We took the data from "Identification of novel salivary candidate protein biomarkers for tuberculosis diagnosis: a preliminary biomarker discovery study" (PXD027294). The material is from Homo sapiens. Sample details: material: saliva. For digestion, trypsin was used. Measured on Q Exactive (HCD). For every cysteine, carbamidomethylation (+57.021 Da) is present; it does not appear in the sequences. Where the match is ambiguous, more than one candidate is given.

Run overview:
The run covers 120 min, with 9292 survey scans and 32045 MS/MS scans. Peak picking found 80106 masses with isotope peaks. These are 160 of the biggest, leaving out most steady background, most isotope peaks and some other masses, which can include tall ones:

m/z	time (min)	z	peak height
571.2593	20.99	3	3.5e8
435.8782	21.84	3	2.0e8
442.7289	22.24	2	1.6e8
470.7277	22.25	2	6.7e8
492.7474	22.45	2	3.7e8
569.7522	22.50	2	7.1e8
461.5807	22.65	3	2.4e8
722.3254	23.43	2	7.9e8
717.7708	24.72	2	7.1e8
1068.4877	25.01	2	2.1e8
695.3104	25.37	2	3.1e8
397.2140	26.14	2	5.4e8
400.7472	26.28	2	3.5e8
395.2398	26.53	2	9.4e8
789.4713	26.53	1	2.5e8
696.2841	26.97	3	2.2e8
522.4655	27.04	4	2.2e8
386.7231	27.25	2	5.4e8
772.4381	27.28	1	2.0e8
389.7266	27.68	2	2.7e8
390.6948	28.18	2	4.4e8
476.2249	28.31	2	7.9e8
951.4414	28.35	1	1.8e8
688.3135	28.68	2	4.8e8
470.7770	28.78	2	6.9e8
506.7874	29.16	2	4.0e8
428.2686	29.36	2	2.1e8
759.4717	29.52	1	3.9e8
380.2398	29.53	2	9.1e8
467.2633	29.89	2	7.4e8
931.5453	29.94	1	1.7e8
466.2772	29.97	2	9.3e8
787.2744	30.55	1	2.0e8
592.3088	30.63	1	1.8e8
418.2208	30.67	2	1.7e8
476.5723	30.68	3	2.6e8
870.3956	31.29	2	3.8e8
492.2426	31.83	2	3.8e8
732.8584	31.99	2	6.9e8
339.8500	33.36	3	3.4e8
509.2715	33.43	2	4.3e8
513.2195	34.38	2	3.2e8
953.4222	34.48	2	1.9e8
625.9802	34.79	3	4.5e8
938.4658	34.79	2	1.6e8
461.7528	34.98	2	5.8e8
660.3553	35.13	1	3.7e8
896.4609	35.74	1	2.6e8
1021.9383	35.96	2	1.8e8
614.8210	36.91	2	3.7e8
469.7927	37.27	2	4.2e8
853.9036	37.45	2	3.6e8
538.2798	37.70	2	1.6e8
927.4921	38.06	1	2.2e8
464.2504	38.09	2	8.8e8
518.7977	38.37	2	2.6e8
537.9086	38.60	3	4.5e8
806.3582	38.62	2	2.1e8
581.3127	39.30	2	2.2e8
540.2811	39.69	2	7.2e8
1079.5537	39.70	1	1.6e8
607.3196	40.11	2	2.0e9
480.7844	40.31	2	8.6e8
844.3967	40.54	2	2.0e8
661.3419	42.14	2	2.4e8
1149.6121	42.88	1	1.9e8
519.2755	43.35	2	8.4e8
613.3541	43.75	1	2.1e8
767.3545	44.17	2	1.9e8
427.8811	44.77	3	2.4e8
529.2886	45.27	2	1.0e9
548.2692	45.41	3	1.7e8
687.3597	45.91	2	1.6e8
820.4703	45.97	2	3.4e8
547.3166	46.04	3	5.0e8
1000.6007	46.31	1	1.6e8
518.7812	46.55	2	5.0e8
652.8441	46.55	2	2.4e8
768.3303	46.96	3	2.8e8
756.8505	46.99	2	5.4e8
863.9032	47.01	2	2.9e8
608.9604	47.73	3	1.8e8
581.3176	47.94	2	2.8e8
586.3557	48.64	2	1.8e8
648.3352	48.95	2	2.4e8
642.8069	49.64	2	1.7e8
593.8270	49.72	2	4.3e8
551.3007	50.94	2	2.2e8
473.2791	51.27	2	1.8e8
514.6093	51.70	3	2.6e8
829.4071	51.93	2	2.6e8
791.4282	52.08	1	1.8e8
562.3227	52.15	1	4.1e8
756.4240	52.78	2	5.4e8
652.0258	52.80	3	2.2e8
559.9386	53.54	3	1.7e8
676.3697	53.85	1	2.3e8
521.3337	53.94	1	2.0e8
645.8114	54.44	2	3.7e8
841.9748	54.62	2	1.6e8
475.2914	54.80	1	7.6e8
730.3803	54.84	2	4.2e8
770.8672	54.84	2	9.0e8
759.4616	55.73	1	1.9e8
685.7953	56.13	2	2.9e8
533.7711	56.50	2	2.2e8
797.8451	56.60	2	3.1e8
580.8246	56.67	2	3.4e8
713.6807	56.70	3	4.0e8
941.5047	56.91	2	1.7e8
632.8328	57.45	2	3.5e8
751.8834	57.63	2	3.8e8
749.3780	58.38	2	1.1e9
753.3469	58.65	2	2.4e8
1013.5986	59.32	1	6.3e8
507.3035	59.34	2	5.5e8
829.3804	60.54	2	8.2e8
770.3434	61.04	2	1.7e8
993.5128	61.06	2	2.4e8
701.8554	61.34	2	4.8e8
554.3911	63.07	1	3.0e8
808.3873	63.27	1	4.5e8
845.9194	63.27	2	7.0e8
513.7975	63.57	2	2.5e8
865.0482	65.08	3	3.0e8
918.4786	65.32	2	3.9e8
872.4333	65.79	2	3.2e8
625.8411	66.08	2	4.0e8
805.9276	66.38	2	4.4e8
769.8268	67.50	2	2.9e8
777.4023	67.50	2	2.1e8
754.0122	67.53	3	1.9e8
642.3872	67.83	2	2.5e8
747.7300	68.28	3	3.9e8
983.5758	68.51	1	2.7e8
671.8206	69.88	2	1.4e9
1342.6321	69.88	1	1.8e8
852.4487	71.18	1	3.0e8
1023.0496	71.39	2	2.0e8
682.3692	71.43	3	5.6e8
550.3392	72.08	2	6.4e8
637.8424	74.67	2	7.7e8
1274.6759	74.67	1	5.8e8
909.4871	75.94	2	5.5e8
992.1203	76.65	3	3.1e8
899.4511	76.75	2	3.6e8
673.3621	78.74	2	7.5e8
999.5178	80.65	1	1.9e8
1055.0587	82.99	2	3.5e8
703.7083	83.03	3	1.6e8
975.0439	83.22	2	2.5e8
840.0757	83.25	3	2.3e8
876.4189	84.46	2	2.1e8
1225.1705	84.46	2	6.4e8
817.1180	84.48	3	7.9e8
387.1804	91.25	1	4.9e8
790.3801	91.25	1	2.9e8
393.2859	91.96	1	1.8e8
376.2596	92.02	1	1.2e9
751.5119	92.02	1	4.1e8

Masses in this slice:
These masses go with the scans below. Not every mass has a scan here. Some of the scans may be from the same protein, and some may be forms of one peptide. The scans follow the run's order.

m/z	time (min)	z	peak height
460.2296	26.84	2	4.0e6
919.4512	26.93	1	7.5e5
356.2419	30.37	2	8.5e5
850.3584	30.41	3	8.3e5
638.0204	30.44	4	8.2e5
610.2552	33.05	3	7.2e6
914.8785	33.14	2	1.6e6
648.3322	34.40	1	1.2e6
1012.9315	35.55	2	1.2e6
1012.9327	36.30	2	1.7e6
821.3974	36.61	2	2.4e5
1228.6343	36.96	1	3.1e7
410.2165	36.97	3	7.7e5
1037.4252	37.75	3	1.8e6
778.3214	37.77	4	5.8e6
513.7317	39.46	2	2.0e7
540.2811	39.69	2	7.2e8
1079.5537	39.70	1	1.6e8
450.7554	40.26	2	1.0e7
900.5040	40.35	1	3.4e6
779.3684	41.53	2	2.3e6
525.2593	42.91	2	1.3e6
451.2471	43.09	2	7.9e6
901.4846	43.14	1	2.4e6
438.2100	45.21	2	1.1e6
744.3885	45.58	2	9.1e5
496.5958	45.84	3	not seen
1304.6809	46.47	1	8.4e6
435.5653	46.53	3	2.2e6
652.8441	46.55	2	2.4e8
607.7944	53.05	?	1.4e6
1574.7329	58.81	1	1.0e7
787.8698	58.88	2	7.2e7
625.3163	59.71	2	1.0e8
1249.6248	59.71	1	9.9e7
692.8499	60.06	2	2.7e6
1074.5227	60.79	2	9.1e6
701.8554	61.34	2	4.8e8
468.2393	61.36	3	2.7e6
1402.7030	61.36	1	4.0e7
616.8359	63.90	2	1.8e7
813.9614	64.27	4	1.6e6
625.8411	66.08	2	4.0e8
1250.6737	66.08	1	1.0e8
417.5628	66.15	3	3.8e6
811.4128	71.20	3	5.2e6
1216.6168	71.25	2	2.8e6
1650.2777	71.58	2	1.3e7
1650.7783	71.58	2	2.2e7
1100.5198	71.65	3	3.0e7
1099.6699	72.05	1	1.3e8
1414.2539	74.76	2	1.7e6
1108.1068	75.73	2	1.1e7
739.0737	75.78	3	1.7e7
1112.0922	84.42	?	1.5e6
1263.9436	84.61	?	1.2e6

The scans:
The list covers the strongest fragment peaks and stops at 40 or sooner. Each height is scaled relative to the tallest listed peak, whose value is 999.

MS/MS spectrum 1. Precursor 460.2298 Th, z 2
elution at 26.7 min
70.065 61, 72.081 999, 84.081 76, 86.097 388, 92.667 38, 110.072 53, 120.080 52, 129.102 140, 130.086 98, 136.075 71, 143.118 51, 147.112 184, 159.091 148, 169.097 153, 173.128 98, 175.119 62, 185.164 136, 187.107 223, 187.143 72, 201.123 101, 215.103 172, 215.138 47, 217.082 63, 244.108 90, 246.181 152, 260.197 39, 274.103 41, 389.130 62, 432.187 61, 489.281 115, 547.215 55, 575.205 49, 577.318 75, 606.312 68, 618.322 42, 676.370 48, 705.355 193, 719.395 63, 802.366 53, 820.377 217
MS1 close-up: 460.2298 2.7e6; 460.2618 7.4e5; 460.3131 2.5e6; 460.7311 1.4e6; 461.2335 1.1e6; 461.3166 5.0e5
Annotated peaks:
immonium V 72.081
immonium K-17 84.081
y(1)-18 129.102
y(1)-17 130.086
y(1) 147.112
immonium W 159.091
a(2) 187.107
b(2) 215.103
SE internal 217.082
GW internal 244.108
y(2) 246.181
SEG internal 274.103
DSEG internal 389.130
y(4) 489.281
y(5) 618.322
y(6) 705.355
y(7)-18 802.366
y(7) 820.377
Sequence: VDSEGWVK
Match probability: 99%
Close rivals: none
From: Polymeric immunoglobulin receptor (PIGR, P01833)

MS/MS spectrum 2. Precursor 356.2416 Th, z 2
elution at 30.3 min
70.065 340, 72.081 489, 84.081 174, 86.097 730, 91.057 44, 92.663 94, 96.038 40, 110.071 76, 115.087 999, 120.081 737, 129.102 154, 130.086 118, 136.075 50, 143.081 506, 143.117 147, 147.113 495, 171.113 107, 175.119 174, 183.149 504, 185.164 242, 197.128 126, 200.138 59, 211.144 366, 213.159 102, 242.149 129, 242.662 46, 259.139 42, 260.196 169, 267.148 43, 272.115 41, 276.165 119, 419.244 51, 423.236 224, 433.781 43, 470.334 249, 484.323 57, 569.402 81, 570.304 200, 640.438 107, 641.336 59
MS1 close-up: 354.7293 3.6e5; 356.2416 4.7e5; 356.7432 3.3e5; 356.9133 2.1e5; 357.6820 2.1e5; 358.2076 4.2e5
Annotated peaks:
immonium P 70.065
immonium V 72.081
immonium K-17 84.081
immonium L/I 86.097
a(2) 115.087
y(1)-18 129.102
y(1)-17 130.086
b(2) 143.081
AV-28 internal 143.117
y(1) 147.113
AV internal 171.113
IP-28 internal 183.149
VI-28 internal 185.164
IP internal 211.144
VI internal 213.159
b(3) 242.149
y(2) 260.196
y(4) 470.334
y(5) 569.402
y(6) 640.438
Sequence: AAVIPIK
Match probability: 95%
Close rivals: none
From: Prolactin-inducible protein (PIP, P12273)

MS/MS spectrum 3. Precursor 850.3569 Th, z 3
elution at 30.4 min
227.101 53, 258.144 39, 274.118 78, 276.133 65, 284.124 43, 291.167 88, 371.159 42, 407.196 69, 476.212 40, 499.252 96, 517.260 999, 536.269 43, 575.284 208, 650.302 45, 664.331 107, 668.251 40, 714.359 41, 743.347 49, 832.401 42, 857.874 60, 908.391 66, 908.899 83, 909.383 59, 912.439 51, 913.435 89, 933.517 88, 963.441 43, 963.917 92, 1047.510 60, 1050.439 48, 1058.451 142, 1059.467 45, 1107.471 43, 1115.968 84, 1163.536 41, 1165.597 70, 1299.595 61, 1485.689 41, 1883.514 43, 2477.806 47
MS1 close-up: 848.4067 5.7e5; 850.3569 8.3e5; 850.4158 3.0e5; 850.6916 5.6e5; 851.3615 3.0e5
Annotated peaks:
y(2)-18 258.144
y(3) 407.196
y(5) 575.284
y(11)^2+ 650.302
y(12)^2+ 743.347
y(14)^2+ 857.874
y(15)^2+ 908.391
y(15)^2+ M+1 908.899
y(16)-17^2+ 963.917
y(9) 1047.510
y(18)^2+ 1058.451
y(19)^2+ 1115.968
y(11) 1299.595
y(12) 1485.689
Sequence: GNFDGDQTNDWHDSQEKPAMEK
Match probability: 90%
Close rivals: none
From: IgGFc-binding protein (FCGBP, Q9Y6R7)

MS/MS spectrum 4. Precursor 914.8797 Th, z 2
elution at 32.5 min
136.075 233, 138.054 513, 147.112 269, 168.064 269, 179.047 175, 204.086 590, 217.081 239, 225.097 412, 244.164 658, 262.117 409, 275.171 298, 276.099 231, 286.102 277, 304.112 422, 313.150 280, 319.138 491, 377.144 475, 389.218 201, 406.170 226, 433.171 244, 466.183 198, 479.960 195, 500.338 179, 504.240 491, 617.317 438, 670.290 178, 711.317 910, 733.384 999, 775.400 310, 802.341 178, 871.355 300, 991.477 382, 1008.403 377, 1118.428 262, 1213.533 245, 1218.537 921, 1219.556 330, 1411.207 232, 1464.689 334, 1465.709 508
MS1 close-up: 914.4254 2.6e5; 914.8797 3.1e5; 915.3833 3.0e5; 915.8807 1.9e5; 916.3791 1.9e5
Annotated peaks:
immonium Y 136.075
b(2) 217.081
b(3)-18 286.102
b(3) 304.112
y(2) 319.138
y(3) 406.170
b(4)-18 433.171
HCPA internal 466.183
y(6) 711.317
y(8) 1008.403
b(9) 1118.428
y(10) 1218.537
Sequence: TDSFCPLHCPAHSHY
Match probability: 99%
Close rivals: none
From: IgGFc-binding protein (FCGBP, Q9Y6R7)

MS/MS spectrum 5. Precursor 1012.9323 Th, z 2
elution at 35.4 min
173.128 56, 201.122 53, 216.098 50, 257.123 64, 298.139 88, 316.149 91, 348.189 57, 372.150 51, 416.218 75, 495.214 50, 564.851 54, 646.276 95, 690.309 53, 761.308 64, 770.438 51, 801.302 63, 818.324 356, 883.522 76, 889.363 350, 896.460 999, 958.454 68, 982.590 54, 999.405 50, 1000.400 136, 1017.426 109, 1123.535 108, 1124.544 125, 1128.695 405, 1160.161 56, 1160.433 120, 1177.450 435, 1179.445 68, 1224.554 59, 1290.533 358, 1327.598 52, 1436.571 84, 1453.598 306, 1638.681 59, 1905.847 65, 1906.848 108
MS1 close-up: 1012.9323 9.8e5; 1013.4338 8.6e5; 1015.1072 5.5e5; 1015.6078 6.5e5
Annotated peaks:
a(2) 173.128
b(2) 201.122
AGQ internal 257.123
b(3)-18 298.139
b(3) 316.149
y(3) 348.189
DAGQ internal 372.150
y(6) 646.276
y(7) 761.308
y(8)-17 801.302
y(8) 818.324
y(9) 889.363
y(10)-18 999.405
y(10)-17 1000.400
y(10) 1017.426
y(11)-17 1160.433
y(11) 1177.450
y(12) 1290.533
y(13)-17 1436.571
y(13) 1453.598
y(15) 1638.681
Sequence: LSDAGQYLCQAGDD(-h2o)SNSNK
Match probability: 70%
Close rivals: LSDAGQYLCQAGD(-h2o)DSNSNK, probability 10%; LSDAGQYLCQAGDDS(-h2o)NSNK, probability 10%
From: Polymeric immunoglobulin receptor (PIGR, P01833)

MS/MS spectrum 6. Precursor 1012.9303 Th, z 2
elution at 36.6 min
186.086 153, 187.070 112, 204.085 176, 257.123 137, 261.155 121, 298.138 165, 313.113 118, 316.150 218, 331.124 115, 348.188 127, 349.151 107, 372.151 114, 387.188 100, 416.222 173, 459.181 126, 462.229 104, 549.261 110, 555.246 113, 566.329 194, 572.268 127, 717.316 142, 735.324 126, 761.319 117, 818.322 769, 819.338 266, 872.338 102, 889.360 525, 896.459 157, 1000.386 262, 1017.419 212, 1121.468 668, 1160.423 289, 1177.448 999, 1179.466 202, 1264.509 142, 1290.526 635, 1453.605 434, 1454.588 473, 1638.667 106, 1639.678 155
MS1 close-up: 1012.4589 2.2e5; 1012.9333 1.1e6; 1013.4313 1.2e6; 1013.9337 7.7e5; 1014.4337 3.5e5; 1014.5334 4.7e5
Annotated peaks:
GQ internal 186.086
DA internal 187.070
AGQ internal 257.123
y(2) 261.155
b(3)-18 298.138
b(3) 316.150
SDAG internal 331.124
y(3) 348.188
GQY internal 349.151
DAGQ internal 372.151
b(4) 387.188
y(4) 462.229
y(5) 549.261
b(6)-17 555.246
b(6) 572.268
b(7)-18 717.316
b(7) 735.324
y(7) 761.319
y(8) 818.322
y(9)-17 872.338
y(9) 889.360
y(10)-17 1000.386
y(10) 1017.419
y(11)-17 1160.423
y(11) 1177.448
y(12) 1290.526
y(13) 1453.605
y(15) 1638.667
y(15) M+1 1639.678
Sequence: LSDAGQYLCQAGD(-h2o)DSNSNK
Match probability: 45%
Close rivals: LSDAGQYLCQAGDD(-h2o)SNSNK, probability 45%
From: Polymeric immunoglobulin receptor (PIGR, P01833)

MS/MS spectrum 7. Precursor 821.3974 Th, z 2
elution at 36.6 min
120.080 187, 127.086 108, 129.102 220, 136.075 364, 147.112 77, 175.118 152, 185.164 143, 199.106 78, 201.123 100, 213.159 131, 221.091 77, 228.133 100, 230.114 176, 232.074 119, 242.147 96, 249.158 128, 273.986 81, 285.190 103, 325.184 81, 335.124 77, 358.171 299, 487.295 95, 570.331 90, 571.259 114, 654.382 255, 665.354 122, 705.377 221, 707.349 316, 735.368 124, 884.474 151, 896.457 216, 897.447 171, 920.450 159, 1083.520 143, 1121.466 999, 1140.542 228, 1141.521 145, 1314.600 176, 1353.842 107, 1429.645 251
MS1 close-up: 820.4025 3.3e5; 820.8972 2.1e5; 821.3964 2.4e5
Annotated peaks:
immonium Y 136.075
y(1) 175.118
a(2) 185.164
b(2) 213.159
y(6) 707.349
y(8) 920.450
y(9) 1083.520
y(10) 1140.542
y(12) 1314.600
y(13) 1429.645
Sequence: VIDSSGYVNPNYTGR
Match probability: 99%
Close rivals: none
From: Polymeric immunoglobulin receptor (PIGR, P01833)

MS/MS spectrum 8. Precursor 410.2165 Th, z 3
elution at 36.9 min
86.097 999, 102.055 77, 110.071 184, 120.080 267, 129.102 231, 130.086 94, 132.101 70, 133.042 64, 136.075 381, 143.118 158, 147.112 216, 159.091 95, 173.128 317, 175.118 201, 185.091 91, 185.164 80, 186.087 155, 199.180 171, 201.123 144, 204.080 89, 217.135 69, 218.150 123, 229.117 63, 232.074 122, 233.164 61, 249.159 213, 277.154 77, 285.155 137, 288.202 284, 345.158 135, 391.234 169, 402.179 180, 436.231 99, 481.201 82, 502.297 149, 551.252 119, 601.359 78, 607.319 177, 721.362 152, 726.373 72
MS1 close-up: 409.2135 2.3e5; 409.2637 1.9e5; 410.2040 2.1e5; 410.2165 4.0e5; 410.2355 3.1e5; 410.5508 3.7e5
Annotated peaks:
immonium L/I 86.097
immonium E 102.055
y(1)-18 129.102
y(1)-17 130.086
a(1) 133.042
y(1) 147.112
y(2)-17 201.123
a(2) 204.080
y(2) 218.150
b(2) 232.074
VAN internal 285.155
b(3) 345.158
b(4) 402.179
y(5) 502.297
y(6) 601.359
Sequence: CALGPEVANVAK
Match probability: 99%
Close rivals: none
From: Polymeric immunoglobulin receptor (PIGR, P01833)

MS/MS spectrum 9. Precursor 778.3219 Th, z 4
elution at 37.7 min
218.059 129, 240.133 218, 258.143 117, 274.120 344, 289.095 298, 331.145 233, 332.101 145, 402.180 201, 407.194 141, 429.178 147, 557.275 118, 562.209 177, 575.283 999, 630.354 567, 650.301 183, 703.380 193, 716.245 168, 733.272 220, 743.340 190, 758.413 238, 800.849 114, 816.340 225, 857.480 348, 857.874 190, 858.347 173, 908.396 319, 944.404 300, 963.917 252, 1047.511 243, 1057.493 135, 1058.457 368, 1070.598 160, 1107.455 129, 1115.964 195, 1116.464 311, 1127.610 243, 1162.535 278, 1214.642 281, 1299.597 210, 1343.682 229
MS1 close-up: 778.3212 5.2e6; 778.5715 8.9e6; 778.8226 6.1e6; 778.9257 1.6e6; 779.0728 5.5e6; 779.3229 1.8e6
Compared with scan 3, this peptide measures about 561.21 Da heavier. The peaks in common include scan 3's y(9), y(11), y(11)^2+, y(12)^2+, y(14)^2+, y(15)^2+, y(18)^2+ and y(19)^2+.
Annotated peaks:
CG internal 218.059
y(2)-18 258.143
b(2) 274.120
CGA internal 289.095
b(3) 331.145
CGN internal 332.101
b(4) 402.180
y(3) 407.194
PAME internal 429.178
y(5)-18 557.275
b(5) 562.209
y(5) 575.283
y(11)^2+ 650.301
y(6) 703.380
b(7)-17 716.245
b(7) 733.272
y(12)^2+ 743.340
y(13)^2+ 800.849
y(14)^2+ 857.874
y(15)^2+ 908.396
y(16)-17^2+ 963.917
y(9) 1047.511
y(18)^2+ 1058.457
y(19)-17^2+ 1107.455
y(19)^2+ 1115.964
y(19)^2+ M+1 1116.464
y(10) 1162.535
y(11) 1299.597
Sequence: LCGACGNFDGDQTNDWHDSQEKPAMEK
Match probability: 99%
Close rivals: none
From: IgGFc-binding protein (FCGBP, Q9Y6R7)

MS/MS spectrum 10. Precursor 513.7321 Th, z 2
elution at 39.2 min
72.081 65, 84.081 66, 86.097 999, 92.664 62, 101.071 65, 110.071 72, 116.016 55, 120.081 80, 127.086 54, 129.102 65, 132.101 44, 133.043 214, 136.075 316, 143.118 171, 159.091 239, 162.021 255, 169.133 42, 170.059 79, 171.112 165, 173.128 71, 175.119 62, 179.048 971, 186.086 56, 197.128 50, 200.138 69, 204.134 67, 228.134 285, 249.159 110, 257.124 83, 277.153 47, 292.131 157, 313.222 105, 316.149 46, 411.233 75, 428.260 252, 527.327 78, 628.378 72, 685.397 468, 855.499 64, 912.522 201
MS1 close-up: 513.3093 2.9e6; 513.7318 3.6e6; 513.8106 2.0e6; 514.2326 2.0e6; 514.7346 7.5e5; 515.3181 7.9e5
Annotated peaks:
immonium L/I 86.097
immonium Q 101.071
immonium C(cam) 133.043
immonium Y 136.075
a(2) 173.128
y(1) 179.048
AGQ internal 257.124
y(2) 292.131
b(3) 316.149
Sequence: LSDAGQYLC
Match probability: 50%
Close rivals: none
From: Polymeric immunoglobulin receptor (PIGR, P01833), if the peptide is right

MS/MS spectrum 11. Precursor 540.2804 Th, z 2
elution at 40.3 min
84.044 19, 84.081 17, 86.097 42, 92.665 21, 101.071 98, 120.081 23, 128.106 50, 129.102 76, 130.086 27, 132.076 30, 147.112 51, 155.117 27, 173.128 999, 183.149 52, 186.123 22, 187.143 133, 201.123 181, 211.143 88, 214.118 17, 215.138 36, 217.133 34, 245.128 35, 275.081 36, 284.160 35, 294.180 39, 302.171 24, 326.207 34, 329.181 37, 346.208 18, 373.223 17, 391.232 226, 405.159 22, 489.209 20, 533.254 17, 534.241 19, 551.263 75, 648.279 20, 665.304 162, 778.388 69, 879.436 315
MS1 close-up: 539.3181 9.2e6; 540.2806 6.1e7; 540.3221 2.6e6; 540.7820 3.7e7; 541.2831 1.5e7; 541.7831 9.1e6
Annotated peaks:
immonium K-17 84.081
immonium L/I 86.097
immonium F 120.081
y(1)-18 129.102
y(1)-17 130.086
y(1) 147.112
a(2) 173.128
TI-28 internal 187.143
b(2) 201.123
TI internal 215.138
PF-28 internal 217.133
PF internal 245.128
NC internal 275.081
b(3)-18 284.160
y(2) 294.180
b(3) 302.171
TIN internal 329.181
y(3)-18 373.223
y(3) 391.232
CPF internal 405.159
TINC internal 489.209
y(4)-18 533.254
y(4)-17 534.241
y(4) 551.263
y(5)-17 648.279
y(5) 665.304
y(6) 778.388
y(7) 879.436
Sequence: TVTINCPFK
Match probability: 99%
Close rivals: none
From: Polymeric immunoglobulin receptor (PIGR, P01833)

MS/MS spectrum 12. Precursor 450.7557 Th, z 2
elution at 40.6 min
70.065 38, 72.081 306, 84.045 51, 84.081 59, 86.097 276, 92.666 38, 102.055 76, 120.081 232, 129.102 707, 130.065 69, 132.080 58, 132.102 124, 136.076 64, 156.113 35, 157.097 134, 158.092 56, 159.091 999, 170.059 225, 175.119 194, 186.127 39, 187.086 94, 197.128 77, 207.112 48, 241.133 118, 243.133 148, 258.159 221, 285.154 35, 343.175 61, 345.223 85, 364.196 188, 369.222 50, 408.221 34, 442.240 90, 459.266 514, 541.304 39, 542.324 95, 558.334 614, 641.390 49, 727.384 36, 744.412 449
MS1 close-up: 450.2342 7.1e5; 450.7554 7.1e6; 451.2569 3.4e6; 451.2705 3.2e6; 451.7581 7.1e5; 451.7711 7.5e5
Annotated peaks:
immonium V 72.081
immonium L/I 86.097
a(2) 129.102
b(2) 157.097
y(1)-17 158.092
immonium W 159.091
y(1) 175.119
NGL internal 285.154
b(3) 343.175
y(3) 345.223
y(6)-17^2+ 364.196
b(4) 442.240
y(4) 459.266
y(5)-17 541.304
y(5) 558.334
y(6)-17 727.384
y(6) 744.412
Sequence: GVWVNGLR
Match probability: 99%
Close rivals: none
From: IgGFc-binding protein (FCGBP, Q9Y6R7)

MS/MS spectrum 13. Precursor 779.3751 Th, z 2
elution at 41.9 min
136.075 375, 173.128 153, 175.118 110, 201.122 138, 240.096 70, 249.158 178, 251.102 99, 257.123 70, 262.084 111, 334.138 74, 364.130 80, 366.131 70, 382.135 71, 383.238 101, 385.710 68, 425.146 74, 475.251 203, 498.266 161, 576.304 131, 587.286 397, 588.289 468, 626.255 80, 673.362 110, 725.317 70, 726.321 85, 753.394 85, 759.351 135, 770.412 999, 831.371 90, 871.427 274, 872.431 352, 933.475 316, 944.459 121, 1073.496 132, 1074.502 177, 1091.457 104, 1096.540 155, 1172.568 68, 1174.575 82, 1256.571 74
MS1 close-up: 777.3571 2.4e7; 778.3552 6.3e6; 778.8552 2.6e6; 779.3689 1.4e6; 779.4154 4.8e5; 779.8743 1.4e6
Annotated peaks:
immonium Y 136.075
a(2) 173.128
y(1) 175.118
b(2) 201.122
TC internal 262.084
y(7)^2+ 385.710
TCY internal 425.146
y(5) 576.304
y(6) 673.362
y(7) 770.412
y(8) 933.475
y(9) 1096.540
y(10) 1256.571
Sequence: SITCYYPPTSVNR
Match probability: 99%
Close rivals: none
From: Polymeric immunoglobulin receptor (PIGR, P01833)

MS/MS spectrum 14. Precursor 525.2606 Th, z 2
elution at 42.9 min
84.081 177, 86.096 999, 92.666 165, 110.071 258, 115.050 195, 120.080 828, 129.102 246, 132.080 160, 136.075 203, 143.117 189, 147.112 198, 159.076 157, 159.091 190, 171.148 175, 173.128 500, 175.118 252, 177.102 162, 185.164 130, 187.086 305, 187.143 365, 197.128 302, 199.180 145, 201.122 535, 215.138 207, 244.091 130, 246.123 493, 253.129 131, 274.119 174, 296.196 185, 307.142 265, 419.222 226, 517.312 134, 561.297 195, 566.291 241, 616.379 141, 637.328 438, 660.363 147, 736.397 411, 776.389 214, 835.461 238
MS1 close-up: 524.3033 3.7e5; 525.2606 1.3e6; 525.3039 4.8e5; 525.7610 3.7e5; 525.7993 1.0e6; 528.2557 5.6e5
Annotated peaks:
immonium K-17 84.081
y(1)-18 129.102
y(1) 147.112
immonium W 159.091
a(2) 246.123
b(2) 274.119
y(2) 307.142
y(7) 776.389
Sequence: SWGVVDVCK
Match probability: 30%
Close rivals: none
From: Complement factor B (CFB, P00751), if the peptide is right

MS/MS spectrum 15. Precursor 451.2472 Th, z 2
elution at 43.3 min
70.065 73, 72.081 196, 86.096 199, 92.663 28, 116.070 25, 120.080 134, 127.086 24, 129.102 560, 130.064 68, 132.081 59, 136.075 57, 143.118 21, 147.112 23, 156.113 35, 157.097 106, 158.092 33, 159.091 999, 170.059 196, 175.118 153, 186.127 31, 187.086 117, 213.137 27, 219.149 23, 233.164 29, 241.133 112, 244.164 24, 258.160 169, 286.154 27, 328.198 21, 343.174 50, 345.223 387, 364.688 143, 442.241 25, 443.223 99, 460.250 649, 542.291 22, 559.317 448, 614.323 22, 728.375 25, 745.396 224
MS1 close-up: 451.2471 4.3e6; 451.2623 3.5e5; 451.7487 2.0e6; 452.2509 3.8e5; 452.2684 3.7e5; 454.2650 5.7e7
Against scan 12, the neutral mass is about 0.98 Da heavier. The peaks in common include that scan's b(2), b(3), b(4), y(1) and y(3). Shifted by that mass: scan 12's y(4) to 460.250, y(5) to 559.317, y(6) to 745.396.
Annotated peaks:
immonium V 72.081
immonium L/I 86.096
a(2) 129.102
b(2) 157.097
y(1)-17 158.092
immonium W 159.091
y(1) 175.118
VW-28 internal 258.160
VW internal 286.154
y(3)-17 328.198
b(3) 343.174
y(3) 345.223
y(6)-17^2+ 364.688
b(4) 442.241
y(4)-17 443.223
y(4) 460.250
y(5)-17 542.291
y(5) 559.317
y(6)-17 728.375
y(6) 745.396
Sequence: GVWVN(deam)GLR
Match probability: 99%
Close rivals: none
From: IgGFc-binding protein (FCGBP, Q9Y6R7)

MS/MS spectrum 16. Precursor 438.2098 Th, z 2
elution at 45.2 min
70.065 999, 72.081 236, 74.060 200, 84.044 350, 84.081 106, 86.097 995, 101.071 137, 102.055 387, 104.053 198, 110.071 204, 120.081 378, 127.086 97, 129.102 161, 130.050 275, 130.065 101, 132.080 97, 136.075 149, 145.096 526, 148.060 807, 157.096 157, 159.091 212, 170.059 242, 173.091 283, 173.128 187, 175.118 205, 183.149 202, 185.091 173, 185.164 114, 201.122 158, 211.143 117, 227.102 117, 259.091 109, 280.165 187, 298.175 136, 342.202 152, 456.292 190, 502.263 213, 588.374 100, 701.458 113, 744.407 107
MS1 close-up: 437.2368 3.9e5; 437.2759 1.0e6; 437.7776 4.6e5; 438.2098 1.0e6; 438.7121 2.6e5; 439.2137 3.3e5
Annotated peaks:
immonium P 70.065
immonium E-18 84.044
immonium L/I 86.097
immonium E 102.055
immonium F 120.081
y(1)-18 130.050
y(1) 148.060
a(2) 157.096
PI-28 internal 183.149
b(2) 185.091
PI internal 211.143
PE internal 227.102
y(2)-18 259.091
b(3)-18 280.165
b(3) 298.175
b(5) 502.263
Sequence: SPIFGPEE
Match probability: 95%
Close rivals: none
From: Polymeric immunoglobulin receptor (PIGR, P01833)

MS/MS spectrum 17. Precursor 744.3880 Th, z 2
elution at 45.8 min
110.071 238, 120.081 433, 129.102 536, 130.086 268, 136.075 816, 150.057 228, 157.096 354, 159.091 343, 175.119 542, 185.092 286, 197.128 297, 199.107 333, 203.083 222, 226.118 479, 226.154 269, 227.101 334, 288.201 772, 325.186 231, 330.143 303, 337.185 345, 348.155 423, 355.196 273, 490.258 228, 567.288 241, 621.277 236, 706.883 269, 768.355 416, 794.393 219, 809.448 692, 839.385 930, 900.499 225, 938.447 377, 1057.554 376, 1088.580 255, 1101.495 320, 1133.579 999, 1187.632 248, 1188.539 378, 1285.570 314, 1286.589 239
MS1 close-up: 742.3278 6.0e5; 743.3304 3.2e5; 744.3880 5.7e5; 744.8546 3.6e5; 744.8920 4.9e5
Annotated peaks:
immonium Y 136.075
y(1) 175.119
b(2) 226.154
y(2) 288.201
b(3)-18 337.185
b(3) 355.196
y(9)^2+ 567.288
y(6) 794.393
y(9) 1133.579
Sequence: KPEPELVYEDLR
Match probability: 75%
Close rivals: none
From: Polymeric immunoglobulin receptor (PIGR, P01833), if the peptide is right

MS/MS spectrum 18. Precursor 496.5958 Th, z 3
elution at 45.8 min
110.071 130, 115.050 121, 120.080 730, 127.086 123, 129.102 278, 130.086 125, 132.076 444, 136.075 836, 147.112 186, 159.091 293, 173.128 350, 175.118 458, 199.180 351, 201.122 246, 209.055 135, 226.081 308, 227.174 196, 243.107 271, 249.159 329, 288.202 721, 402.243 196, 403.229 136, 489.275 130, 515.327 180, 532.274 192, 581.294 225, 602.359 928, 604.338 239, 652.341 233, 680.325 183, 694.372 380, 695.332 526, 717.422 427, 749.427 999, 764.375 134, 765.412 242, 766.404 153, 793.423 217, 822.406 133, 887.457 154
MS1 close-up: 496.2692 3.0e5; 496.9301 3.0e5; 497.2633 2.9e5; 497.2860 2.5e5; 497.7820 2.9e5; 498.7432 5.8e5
Annotated peaks:
immonium Y 136.075
y(1) 175.118
y(2) 288.202
y(3) 403.229
y(4) 532.274
b(5) 581.294
b(6) 694.372
y(5) 695.332
Sequence: KPEPELVYEDLR
Match probability: 99%
Close rivals: none
From: Polymeric immunoglobulin receptor (PIGR, P01833)

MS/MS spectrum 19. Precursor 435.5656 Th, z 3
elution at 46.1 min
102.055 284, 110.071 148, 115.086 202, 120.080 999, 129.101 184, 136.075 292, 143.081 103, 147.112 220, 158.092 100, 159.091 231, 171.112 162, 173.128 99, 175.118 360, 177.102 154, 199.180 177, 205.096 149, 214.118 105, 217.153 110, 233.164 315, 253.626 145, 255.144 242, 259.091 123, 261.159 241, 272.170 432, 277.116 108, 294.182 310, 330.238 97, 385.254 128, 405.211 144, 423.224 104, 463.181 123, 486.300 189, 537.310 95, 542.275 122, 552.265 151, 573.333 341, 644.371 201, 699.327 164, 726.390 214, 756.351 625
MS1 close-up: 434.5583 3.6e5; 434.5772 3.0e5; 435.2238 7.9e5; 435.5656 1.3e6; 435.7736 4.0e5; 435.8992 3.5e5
Annotated peaks:
immonium E 102.055
immonium F 120.080
y(1)-17 158.092
y(1) 175.118
a(2) 233.164
y(2)-17 255.144
b(2) 261.159
y(2) 272.170
y(3) 385.254
y(4) 486.300
y(5) 573.333
Sequence: LFVNEESTIPR
Match probability: 99%
Close rivals: none
From: Polymeric immunoglobulin receptor (PIGR, P01833)

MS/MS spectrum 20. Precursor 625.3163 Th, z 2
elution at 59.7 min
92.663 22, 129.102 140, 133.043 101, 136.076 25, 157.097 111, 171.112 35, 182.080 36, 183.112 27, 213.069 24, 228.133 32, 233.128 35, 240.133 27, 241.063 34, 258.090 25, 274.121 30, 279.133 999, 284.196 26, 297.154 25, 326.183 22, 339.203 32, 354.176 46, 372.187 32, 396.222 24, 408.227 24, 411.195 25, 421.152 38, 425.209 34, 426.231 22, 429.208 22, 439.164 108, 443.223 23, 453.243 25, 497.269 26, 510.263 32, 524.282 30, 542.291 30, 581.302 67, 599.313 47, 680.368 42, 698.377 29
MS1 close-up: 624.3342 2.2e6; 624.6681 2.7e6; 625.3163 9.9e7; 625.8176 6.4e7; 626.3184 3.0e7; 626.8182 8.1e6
Annotated peaks:
a(2) 129.102
immonium C(cam) 133.043
immonium Y 136.076
b(2) 157.097
VA internal 171.112
y(1) 182.080
b(3) 228.133
CP internal 258.090
LC internal 274.121
y(2) 279.133
AVL internal 284.196
b(6)-18 411.195
y(3)-18 421.152
b(6) 429.208
y(3) 439.164
b(7)-18 510.263
b(8)-18 581.302
b(8) 599.313
b(9)-18 680.368
b(9) 698.377
Sequence: GVAGGSVAVLCPY
Match probability: 98%
Close rivals: none
From: Polymeric immunoglobulin receptor (PIGR, P01833)

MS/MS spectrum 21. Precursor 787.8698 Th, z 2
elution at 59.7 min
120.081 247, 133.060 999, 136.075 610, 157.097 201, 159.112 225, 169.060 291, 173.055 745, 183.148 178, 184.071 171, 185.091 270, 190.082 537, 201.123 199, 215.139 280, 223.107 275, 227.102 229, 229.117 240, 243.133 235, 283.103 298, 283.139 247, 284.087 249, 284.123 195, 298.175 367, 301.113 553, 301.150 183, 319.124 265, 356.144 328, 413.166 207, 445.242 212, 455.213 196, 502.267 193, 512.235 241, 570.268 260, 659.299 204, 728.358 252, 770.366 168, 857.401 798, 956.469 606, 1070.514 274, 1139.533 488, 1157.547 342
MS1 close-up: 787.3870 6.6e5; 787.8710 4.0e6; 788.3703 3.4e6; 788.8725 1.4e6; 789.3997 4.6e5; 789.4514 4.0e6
Relative to scan 16, the neutral mass is about 699.32 Da heavier. Shared peaks include scan 16's b(2), b(3) and b(5).
Annotated peaks:
immonium F 120.081
y(1) 133.060
a(2) 157.097
y(2)-17 173.055
b(2) 185.091
y(2) 190.082
EV-28 internal 201.123
PE internal 227.102
EV internal 229.117
VNS-18 internal 283.139
GPE internal 284.123
b(3) 298.175
y(3)-18 301.113
VNS internal 301.150
y(3) 319.124
PEE internal 356.144
GPEE internal 413.166
b(4) 445.242
PEEV internal 455.213
b(5) 502.267
b(7) 728.358
b(8) 857.401
b(9) 956.469
b(10) 1070.514
b(11)-18 1139.533
b(11) 1157.547
Sequence: SPIFGPEEVNSVEGN
Match probability: 99%
Close rivals: none
From: Polymeric immunoglobulin receptor (PIGR, P01833)

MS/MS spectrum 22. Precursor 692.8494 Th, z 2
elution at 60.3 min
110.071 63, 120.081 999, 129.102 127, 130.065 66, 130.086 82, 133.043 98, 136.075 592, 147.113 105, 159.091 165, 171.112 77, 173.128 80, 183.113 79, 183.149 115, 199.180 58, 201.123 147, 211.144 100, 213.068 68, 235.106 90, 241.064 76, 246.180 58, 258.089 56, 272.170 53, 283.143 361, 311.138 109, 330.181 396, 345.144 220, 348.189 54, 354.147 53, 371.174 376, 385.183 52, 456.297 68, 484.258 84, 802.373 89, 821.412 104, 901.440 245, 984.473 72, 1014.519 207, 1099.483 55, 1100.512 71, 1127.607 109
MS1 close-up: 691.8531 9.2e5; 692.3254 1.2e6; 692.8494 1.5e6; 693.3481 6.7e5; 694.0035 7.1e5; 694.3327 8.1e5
Annotated peaks:
y(1)-18 129.102
y(1)-17 130.086
a(1) 133.043
y(1) 147.113
immonium W 159.091
y(2) 246.180
b(2) 258.089
b(3) 371.174
b(4) 484.258
y(7) 802.373
y(8) 901.440
y(9) 1014.519
y(10) 1127.607
Sequence: CPLLVD(-h2o)SEGWVK
Match probability: 75%
Close rivals: CPLLVDS(-h2o)EGWVK, probability 10%
From: Polymeric immunoglobulin receptor (PIGR, P01833)

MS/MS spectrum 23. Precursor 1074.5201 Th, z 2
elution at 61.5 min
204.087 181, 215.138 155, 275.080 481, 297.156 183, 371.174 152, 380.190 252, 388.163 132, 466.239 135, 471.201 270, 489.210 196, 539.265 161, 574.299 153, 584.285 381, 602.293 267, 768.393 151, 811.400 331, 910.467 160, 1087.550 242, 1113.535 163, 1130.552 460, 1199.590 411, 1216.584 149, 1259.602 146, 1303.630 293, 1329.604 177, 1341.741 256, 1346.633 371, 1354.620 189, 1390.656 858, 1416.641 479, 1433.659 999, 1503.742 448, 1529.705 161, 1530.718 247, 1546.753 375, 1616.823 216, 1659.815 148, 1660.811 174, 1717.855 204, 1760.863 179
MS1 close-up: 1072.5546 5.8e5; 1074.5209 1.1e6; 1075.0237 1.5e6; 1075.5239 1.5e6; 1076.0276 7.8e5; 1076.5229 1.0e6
Annotated peaks:
IT internal 215.138
b(3) 275.080
b(4) 388.163
y(4) 466.239
b(5)-18 471.201
b(5) 489.210
a(6) 574.299
b(6)-18 584.285
b(6) 602.293
y(7) 811.400
y(8) 910.467
y(10)-17 1113.535
y(10) 1130.552
y(11) 1259.602
y(12)-17 1329.604
y(12) 1346.633
y(13)-17 1416.641
y(13) 1433.659
y(14)-17 1529.705
y(14)-17 M+1 1530.718
y(14) 1546.753
y(15) 1659.815
y(15) M+1 1660.811
y(16) 1760.863
Sequence: GGCITLISSEGYVSSK(carb)YAGR
Match probability: 80%
Close rivals: none
From: Polymeric immunoglobulin receptor (PIGR, P01833), if the peptide is right

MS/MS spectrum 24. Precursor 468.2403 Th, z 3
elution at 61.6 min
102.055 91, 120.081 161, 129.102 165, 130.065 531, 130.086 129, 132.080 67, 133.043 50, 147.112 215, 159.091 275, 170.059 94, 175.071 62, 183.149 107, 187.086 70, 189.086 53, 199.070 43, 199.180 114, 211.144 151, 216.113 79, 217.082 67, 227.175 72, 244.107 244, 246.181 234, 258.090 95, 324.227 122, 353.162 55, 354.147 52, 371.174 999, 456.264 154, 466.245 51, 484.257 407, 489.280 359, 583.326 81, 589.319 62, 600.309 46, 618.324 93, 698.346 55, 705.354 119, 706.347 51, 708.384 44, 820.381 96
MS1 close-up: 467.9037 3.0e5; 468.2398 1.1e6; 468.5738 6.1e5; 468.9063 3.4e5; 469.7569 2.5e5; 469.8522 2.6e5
Relative to scan 1, this peptide measures about 483.25 Da heavier. The peaks in common include that scan's y(1), y(2), y(4), y(5), y(6) and y(7). Shifted by that mass: scan 1's b(2) to 698.346 (b(6) here).
Annotated peaks:
immonium E 102.055
y(1)-18 129.102
y(1)-17 130.086
a(1) 133.043
y(1) 147.112
immonium W 159.091
PL-28 internal 183.149
SE-28 internal 189.086
SE-18 internal 199.070
LL-28 internal 199.180
PL internal 211.144
GW-28 internal 216.113
SE internal 217.082
LL internal 227.175
GW internal 244.107
y(2) 246.181
b(2) 258.090
PLL internal 324.227
b(3)-18 353.162
b(3) 371.174
a(4) 456.264
b(4)-18 466.245
b(4) 484.257
y(4) 489.280
b(5) 583.326
y(5)-18 600.309
y(5) 618.324
b(6) 698.346
y(6) 705.354
y(7) 820.381
Sequence: CPLLVDSEGWVK
Match probability: 99%
Close rivals: none
From: Polymeric immunoglobulin receptor (PIGR, P01833)

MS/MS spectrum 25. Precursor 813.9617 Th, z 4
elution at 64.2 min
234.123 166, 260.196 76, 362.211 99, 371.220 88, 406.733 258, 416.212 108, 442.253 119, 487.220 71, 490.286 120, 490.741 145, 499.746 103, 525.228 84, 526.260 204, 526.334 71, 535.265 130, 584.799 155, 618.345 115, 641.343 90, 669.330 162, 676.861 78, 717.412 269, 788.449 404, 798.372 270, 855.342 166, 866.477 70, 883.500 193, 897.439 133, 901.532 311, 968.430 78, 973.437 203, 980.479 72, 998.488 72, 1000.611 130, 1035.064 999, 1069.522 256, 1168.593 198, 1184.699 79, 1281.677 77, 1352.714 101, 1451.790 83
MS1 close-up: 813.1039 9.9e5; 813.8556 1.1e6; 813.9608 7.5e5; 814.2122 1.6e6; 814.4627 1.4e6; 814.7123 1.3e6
Annotated peaks:
y(2) 260.196
y(4) 490.286
y(5) 618.345
y(6) 717.412
y(7) 788.449
y(8) 901.532
y(19)^2+ 1035.064
Sequence: IIIKN(deam)FDIPKSVRPNDEVTAVLAVQTELK as its M+1 isotope
Match probability: 75%
Close rivals: IIIKNFDIPKSVRPNDEVTAVLAVQTELK as its M+2 isotope, probability 10%
From: Prolactin-inducible protein (PIP, P12273)

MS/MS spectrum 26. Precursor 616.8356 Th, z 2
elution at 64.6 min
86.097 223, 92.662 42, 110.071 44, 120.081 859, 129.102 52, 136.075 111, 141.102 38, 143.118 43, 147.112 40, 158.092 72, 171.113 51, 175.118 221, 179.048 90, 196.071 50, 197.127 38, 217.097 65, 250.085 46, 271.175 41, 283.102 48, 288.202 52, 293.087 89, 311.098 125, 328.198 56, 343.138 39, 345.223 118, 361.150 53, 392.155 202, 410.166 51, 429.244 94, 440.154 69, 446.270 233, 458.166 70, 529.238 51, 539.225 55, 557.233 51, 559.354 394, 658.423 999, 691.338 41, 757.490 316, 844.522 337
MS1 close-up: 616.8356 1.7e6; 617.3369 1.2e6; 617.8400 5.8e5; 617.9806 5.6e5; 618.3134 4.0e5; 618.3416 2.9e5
Annotated peaks:
immonium L/I 86.097
immonium F 120.081
GL-28 internal 143.118
y(1)-17 158.092
GL internal 171.113
y(1) 175.118
y(2)-17 271.175
y(2) 288.202
y(3)-17 328.198
y(3) 345.223
y(4)-17 429.244
y(4) 446.270
b(5)-18 458.166
b(6)-18 557.233
y(5) 559.354
y(6) 658.423
y(7) 757.490
y(8) 844.522
Sequence: D(-h2o)GSFSVVITGLR
Match probability: 80%
Close rivals: DGS(-h2o)FSVVITGLR, probability 10%
From: Polymeric immunoglobulin receptor (PIGR, P01833)

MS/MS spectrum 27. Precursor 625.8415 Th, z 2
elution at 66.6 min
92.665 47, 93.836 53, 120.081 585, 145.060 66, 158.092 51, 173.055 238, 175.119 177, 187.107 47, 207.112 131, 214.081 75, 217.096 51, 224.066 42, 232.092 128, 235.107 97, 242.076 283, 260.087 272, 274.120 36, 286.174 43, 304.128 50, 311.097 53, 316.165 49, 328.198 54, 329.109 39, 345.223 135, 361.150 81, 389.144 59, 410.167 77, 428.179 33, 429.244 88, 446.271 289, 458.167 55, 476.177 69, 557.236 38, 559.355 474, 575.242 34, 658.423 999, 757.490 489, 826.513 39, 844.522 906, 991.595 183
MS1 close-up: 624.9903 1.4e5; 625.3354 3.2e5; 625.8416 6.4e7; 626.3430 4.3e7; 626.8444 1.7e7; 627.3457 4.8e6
Annotated peaks:
immonium F 120.081
a(2) 145.060
y(1)-17 158.092
b(2) 173.055
y(1) 175.119
SV internal 187.107
SF-28 internal 207.112
SF-18 internal 217.096
a(3) 232.092
SF internal 235.107
b(3)-18 242.076
b(3) 260.087
SVV internal 286.174
y(3)-17 328.198
y(3) 345.223
b(4)-18 389.144
y(4)-17 429.244
y(4) 446.271
b(5)-18 476.177
y(5) 559.355
b(6)-18 575.242
y(6) 658.423
y(7) 757.490
y(8)-18 826.513
y(8) 844.522
y(9) 991.595
Sequence: DGSFSVVITGLR
Match probability: 99%
Close rivals: none
From: Polymeric immunoglobulin receptor (PIGR, P01833)

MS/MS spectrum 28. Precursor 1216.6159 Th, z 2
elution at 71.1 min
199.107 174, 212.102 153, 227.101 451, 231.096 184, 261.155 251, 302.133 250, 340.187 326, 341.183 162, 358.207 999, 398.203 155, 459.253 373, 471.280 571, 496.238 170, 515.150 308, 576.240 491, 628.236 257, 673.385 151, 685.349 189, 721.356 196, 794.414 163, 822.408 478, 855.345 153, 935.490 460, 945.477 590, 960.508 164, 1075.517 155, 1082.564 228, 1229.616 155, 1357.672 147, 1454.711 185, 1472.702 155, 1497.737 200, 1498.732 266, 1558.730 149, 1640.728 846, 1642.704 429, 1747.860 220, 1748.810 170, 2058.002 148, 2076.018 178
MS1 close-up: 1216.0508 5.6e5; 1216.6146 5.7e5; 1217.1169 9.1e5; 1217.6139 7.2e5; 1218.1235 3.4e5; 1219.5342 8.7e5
Annotated peaks:
TP internal 199.107
PN internal 212.102
b(2) 231.096
y(2) 261.155
b(3) 302.133
y(3)-17 341.183
y(3) 358.207
y(4) 459.253
y(6) 673.385
b(7) 685.349
a(8) 794.414
b(8) 822.408
b(9) 935.490
y(9) 960.508
b(10) 1082.564
b(11) 1229.616
b(12) 1357.672
b(13)-18 1454.711
b(13) 1472.702
y(13) 1497.737
y(13) M+1 1498.732
y(15) 1747.860
b(19)-17 2058.002
Sequence: TEAVGQVHIFFQDGMVTLTPNK
Match probability: 99%
Close rivals: none
From: IgGFc-binding protein (FCGBP, Q9Y6R7)

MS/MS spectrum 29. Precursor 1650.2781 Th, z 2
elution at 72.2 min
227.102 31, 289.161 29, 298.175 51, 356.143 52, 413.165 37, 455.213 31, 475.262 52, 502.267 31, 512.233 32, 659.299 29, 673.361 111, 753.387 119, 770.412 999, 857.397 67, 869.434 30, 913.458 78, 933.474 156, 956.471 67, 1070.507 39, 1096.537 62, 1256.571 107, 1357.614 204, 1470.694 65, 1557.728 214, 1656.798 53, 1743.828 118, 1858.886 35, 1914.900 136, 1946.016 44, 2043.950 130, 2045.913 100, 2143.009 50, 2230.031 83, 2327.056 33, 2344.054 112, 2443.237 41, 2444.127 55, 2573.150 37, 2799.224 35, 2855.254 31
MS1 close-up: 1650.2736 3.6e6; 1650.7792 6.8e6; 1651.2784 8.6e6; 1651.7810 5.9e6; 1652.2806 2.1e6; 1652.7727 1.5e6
Relative to scan 21, this peptide measures about 1724.82 Da heavier. Recurring here: that scan's b(3), b(5), b(8), b(9) and b(10). Moved by the same mass: that scan's y(2) to 1914.900 (y(17) here).
Annotated peaks:
PE internal 227.102
y(2) 289.161
b(3) 298.175
PEE internal 356.143
GPEE internal 413.165
PEEV internal 455.213
y(4) 475.262
b(5) 502.267
y(6) 673.361
y(7)-17 753.387
y(7) 770.412
b(8) 857.397
y(8) 933.474
b(9) 956.471
b(10) 1070.507
y(9) 1096.537
y(10) 1256.571
y(11) 1357.614
y(12) 1470.694
y(13) 1557.728
y(14) 1656.798
y(15) 1743.828
y(17) 1914.900
y(19) 2143.009
y(20) 2230.031
y(21)-17 2327.056
y(21) 2344.054
Sequence: SPIFGPEEVNSVEGNSVSITCYYPPTSVNR
Match probability: 99%
Close rivals: none
From: Polymeric immunoglobulin receptor (PIGR, P01833)

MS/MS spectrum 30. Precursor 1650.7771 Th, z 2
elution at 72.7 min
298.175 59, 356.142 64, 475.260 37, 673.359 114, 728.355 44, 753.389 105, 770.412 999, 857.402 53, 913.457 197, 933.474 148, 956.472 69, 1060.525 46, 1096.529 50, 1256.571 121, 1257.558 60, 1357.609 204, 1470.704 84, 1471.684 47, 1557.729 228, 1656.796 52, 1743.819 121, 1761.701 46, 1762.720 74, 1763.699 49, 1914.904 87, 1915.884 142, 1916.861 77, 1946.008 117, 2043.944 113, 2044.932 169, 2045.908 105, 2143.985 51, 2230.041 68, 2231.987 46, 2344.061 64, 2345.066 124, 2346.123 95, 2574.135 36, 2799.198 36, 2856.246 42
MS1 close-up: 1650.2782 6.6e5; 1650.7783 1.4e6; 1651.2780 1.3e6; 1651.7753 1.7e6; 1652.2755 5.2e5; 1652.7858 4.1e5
Compared with scan 29, the neutral mass is about 1.00 Da heavier. The peaks in common include scan 29's y(6), y(7), y(8), y(9), y(10), y(11), y(12) and y(14). Moved by the same mass: scan 29's y(17) to 1915.884, y(19) to 2143.985, y(21) to 2345.066.
Annotated peaks:
b(3) 298.175
PEE internal 356.142
y(4) 475.260
y(6) 673.359
b(7) 728.355
y(7)-17 753.389
y(7) 770.412
b(8) 857.402
y(8) 933.474
b(9) 956.472
y(9) 1096.529
y(10) 1256.571
y(11) 1357.609
y(12) 1470.704
b(15) 1557.729
y(14) 1656.796
b(17) 1743.819
y(17) 1915.884
b(20) 2044.932
y(19) 2143.985
y(21) 2345.066
y(26) 2856.246
Sequence: SPIFGPEEVNSVEGN(deam)SVSITCYYPPTSVNR
Match probability: 80%
Close rivals: SPIFGPEEVN(deam)SVEGNSVSITCYYPPTSVNR, probability 10%; SPIFGPEEVNSVEGNSVSITCYYPPTSVNR as its M+1 isotope, probability 5%
From: Polymeric immunoglobulin receptor (PIGR, P01833)

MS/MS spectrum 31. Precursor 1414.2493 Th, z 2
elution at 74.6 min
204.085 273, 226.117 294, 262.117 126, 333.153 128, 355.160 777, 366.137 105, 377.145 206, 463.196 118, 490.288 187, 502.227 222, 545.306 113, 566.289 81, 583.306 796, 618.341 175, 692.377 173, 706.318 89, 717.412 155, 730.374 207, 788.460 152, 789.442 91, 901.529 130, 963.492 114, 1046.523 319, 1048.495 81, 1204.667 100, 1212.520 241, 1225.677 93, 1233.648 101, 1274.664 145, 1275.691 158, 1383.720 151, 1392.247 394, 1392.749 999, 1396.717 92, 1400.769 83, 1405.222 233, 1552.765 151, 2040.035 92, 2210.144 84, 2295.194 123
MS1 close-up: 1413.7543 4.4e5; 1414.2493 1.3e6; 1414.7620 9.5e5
Annotated peaks:
b(2) 262.117
b(3) 377.145
y(4) 490.288
y(5) 618.341
y(6) 717.412
y(7) 788.460
y(8) 901.529
y(23)-18^2+ 1274.664
b(12) 1383.720
p-18^2+ 1405.222
b(18) 2040.035
b(20) 2210.144
Sequence: NFDIPKSVRPNDE(co2)VTAVLAVQTELK
Match probability: 35%
Close rivals: none
From: Prolactin-inducible protein (PIP, P12273), if the peptide is right

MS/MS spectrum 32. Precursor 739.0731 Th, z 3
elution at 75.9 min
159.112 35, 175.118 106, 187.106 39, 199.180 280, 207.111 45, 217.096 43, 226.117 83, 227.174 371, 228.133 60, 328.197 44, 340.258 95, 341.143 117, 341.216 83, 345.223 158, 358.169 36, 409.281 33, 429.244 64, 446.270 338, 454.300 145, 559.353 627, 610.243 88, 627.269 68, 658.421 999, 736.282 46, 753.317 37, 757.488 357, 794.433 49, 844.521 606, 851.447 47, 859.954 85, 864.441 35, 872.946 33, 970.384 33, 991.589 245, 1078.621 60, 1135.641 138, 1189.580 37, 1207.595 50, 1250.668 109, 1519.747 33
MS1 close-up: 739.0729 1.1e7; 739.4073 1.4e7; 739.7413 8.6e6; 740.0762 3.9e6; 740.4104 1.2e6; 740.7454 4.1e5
Compared with scan 27, the neutral mass is about 964.53 Da heavier. The peaks in common include that scan's y(1), y(3), y(4), y(5), y(6), y(7), y(8) and y(9).
Annotated peaks:
SV-28 internal 159.112
y(1) 175.118
SV internal 187.106
a(2) 199.180
PQ internal 226.117
b(2) 227.174
LN internal 228.133
y(3)-17 328.197
b(3) 340.258
PQD internal 341.143
LLN internal 341.216
y(3) 345.223
y(4)-17 429.244
y(4) 446.270
b(4) 454.300
y(5) 559.353
PQDK(carb)D internal 627.269
y(6) 658.421
y(7) 757.488
b(7) 794.433
y(8) 844.521
y(16)-17^2+ 872.946
y(9) 991.589
y(10) 1078.621
y(11) 1135.641
b(11)-17 1207.595
y(12) 1250.668
Sequence: ILLNPQDK(carb)DGSFSVVITGLR
Match probability: 90%
Close rivals: none
From: Polymeric immunoglobulin receptor (PIGR, P01833)

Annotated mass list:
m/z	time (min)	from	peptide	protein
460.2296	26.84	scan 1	VDSEGWVK	PIGR
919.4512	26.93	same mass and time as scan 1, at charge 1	VDSEGWVK	PIGR
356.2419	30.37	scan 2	AAVIPIK	PIP
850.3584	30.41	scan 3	GNFDGDQTNDWHDSQEKPAMEK	FCGBP
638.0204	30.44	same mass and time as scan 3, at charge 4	GNFDGDQTNDWHDSQEKPAMEK	FCGBP
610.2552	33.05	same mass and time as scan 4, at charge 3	TDSFCPLHCPAHSHY	FCGBP
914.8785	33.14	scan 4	TDSFCPLHCPAHSHY	FCGBP
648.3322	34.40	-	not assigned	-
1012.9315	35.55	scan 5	LSDAGQYLCQAGDD(-h2o)SNSNK (site uncertain)	PIGR
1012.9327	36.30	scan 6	LSDAGQYLCQAGD(-h2o)DSNSNK (site uncertain)	PIGR
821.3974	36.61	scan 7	VIDSSGYVNPNYTGR	PIGR
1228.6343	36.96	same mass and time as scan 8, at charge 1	CALGPEVANVAK	PIGR
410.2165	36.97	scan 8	CALGPEVANVAK	PIGR
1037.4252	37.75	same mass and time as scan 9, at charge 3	LCGACGNFDGDQTNDWHDSQEKPAMEK	FCGBP
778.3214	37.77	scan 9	LCGACGNFDGDQTNDWHDSQEKPAMEK	FCGBP
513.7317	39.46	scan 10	LSDAGQYLC (only a guess)	PIGR, if the peptide is right
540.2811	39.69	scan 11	TVTINCPFK	PIGR
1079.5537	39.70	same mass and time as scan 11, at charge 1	TVTINCPFK	PIGR
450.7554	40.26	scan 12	GVWVNGLR	FCGBP
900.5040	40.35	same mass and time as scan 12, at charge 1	GVWVNGLR	FCGBP
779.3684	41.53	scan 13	SITCYYPPTSVNR	PIGR
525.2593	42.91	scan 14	SWGVVDVCK (only a guess)	CFB, if the peptide is right
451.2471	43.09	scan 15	GVWVN(deam)GLR	FCGBP
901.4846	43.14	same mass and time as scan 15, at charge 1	GVWVN(deam)GLR	FCGBP
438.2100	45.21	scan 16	SPIFGPEE	PIGR
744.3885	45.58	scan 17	KPEPELVYEDLR (uncertain)	PIGR, if the peptide is right
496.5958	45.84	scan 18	KPEPELVYEDLR	PIGR
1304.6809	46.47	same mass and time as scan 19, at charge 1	LFVNEESTIPR	PIGR
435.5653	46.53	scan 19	LFVNEESTIPR	PIGR
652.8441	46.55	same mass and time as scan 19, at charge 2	LFVNEESTIPR	PIGR
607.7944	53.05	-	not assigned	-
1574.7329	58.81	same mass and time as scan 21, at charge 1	SPIFGPEEVNSVEGN	PIGR
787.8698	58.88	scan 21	SPIFGPEEVNSVEGN	PIGR
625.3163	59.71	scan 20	GVAGGSVAVLCPY	PIGR
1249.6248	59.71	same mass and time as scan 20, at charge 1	GVAGGSVAVLCPY	PIGR
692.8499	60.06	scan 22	CPLLVD(-h2o)SEGWVK (site uncertain)	PIGR
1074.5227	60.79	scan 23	GGCITLISSEGYVSSK(carb)YAGR (uncertain)	PIGR, if the peptide is right
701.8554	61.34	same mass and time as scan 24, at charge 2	CPLLVDSEGWVK	PIGR
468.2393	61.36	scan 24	CPLLVDSEGWVK	PIGR
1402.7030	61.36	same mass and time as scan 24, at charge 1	CPLLVDSEGWVK	PIGR
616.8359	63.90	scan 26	D(-h2o)GSFSVVITGLR (site uncertain)	PIGR
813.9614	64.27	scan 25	IIIKN(deam)FDIPKSVRPNDEVTAVLAVQTELK as its M+1 isotope (uncertain)	PIP
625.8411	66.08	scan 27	DGSFSVVITGLR	PIGR
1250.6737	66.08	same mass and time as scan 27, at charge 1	DGSFSVVITGLR	PIGR
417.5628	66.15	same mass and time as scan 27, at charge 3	DGSFSVVITGLR	PIGR
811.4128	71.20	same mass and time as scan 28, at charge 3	TEAVGQVHIFFQDGMVTLTPNK	FCGBP
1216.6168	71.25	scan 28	TEAVGQVHIFFQDGMVTLTPNK	FCGBP
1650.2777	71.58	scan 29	SPIFGPEEVNSVEGNSVSITCYYPPTSVNR	PIGR
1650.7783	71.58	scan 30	SPIFGPEEVNSVEGN(deam)SVSITCYYPPTSVNR (modification uncertain)	PIGR
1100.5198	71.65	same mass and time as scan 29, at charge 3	SPIFGPEEVNSVEGNSVSITCYYPPTSVNR	PIGR
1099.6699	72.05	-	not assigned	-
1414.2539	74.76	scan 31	NFDIPKSVRPNDE(co2)VTAVLAVQTELK (only a guess)	PIP, if the peptide is right
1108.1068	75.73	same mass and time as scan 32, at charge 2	ILLNPQDK(carb)DGSFSVVITGLR	PIGR
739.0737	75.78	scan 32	ILLNPQDK(carb)DGSFSVVITGLR	PIGR
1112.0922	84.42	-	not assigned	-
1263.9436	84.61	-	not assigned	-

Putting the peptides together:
- Scans 1, 5, 6, 7, 8, 11, 13, 16, 18, 19, 20, 21, 22, 24, 26, 27, 29, 30 and 32: 15 peptides of Polymeric immunoglobulin receptor (PIGR, P01833). These scans cover residues 20-49, 147-155, 176-190, 212-230, 239-250, 257-268, 297-316, 344-354, 361-373 and 395-406 of its 764 residues. Scans 10, 17 and 23 may belong here too.
- Scans 2 and 25: 2 peptides of Prolactin-inducible protein (PIP, P12273). These scans cover residues 35-63 and 127-133 of its 146 residues. Scan 31 may belong here too.
- Scans 3, 4, 9, 12, 15 and 28: 5 peptides of IgGFc-binding protein (FCGBP, Q9Y6R7). These scans cover residues 5113-5127, 5288-5317 and 5368-5394 of its 5405 residues.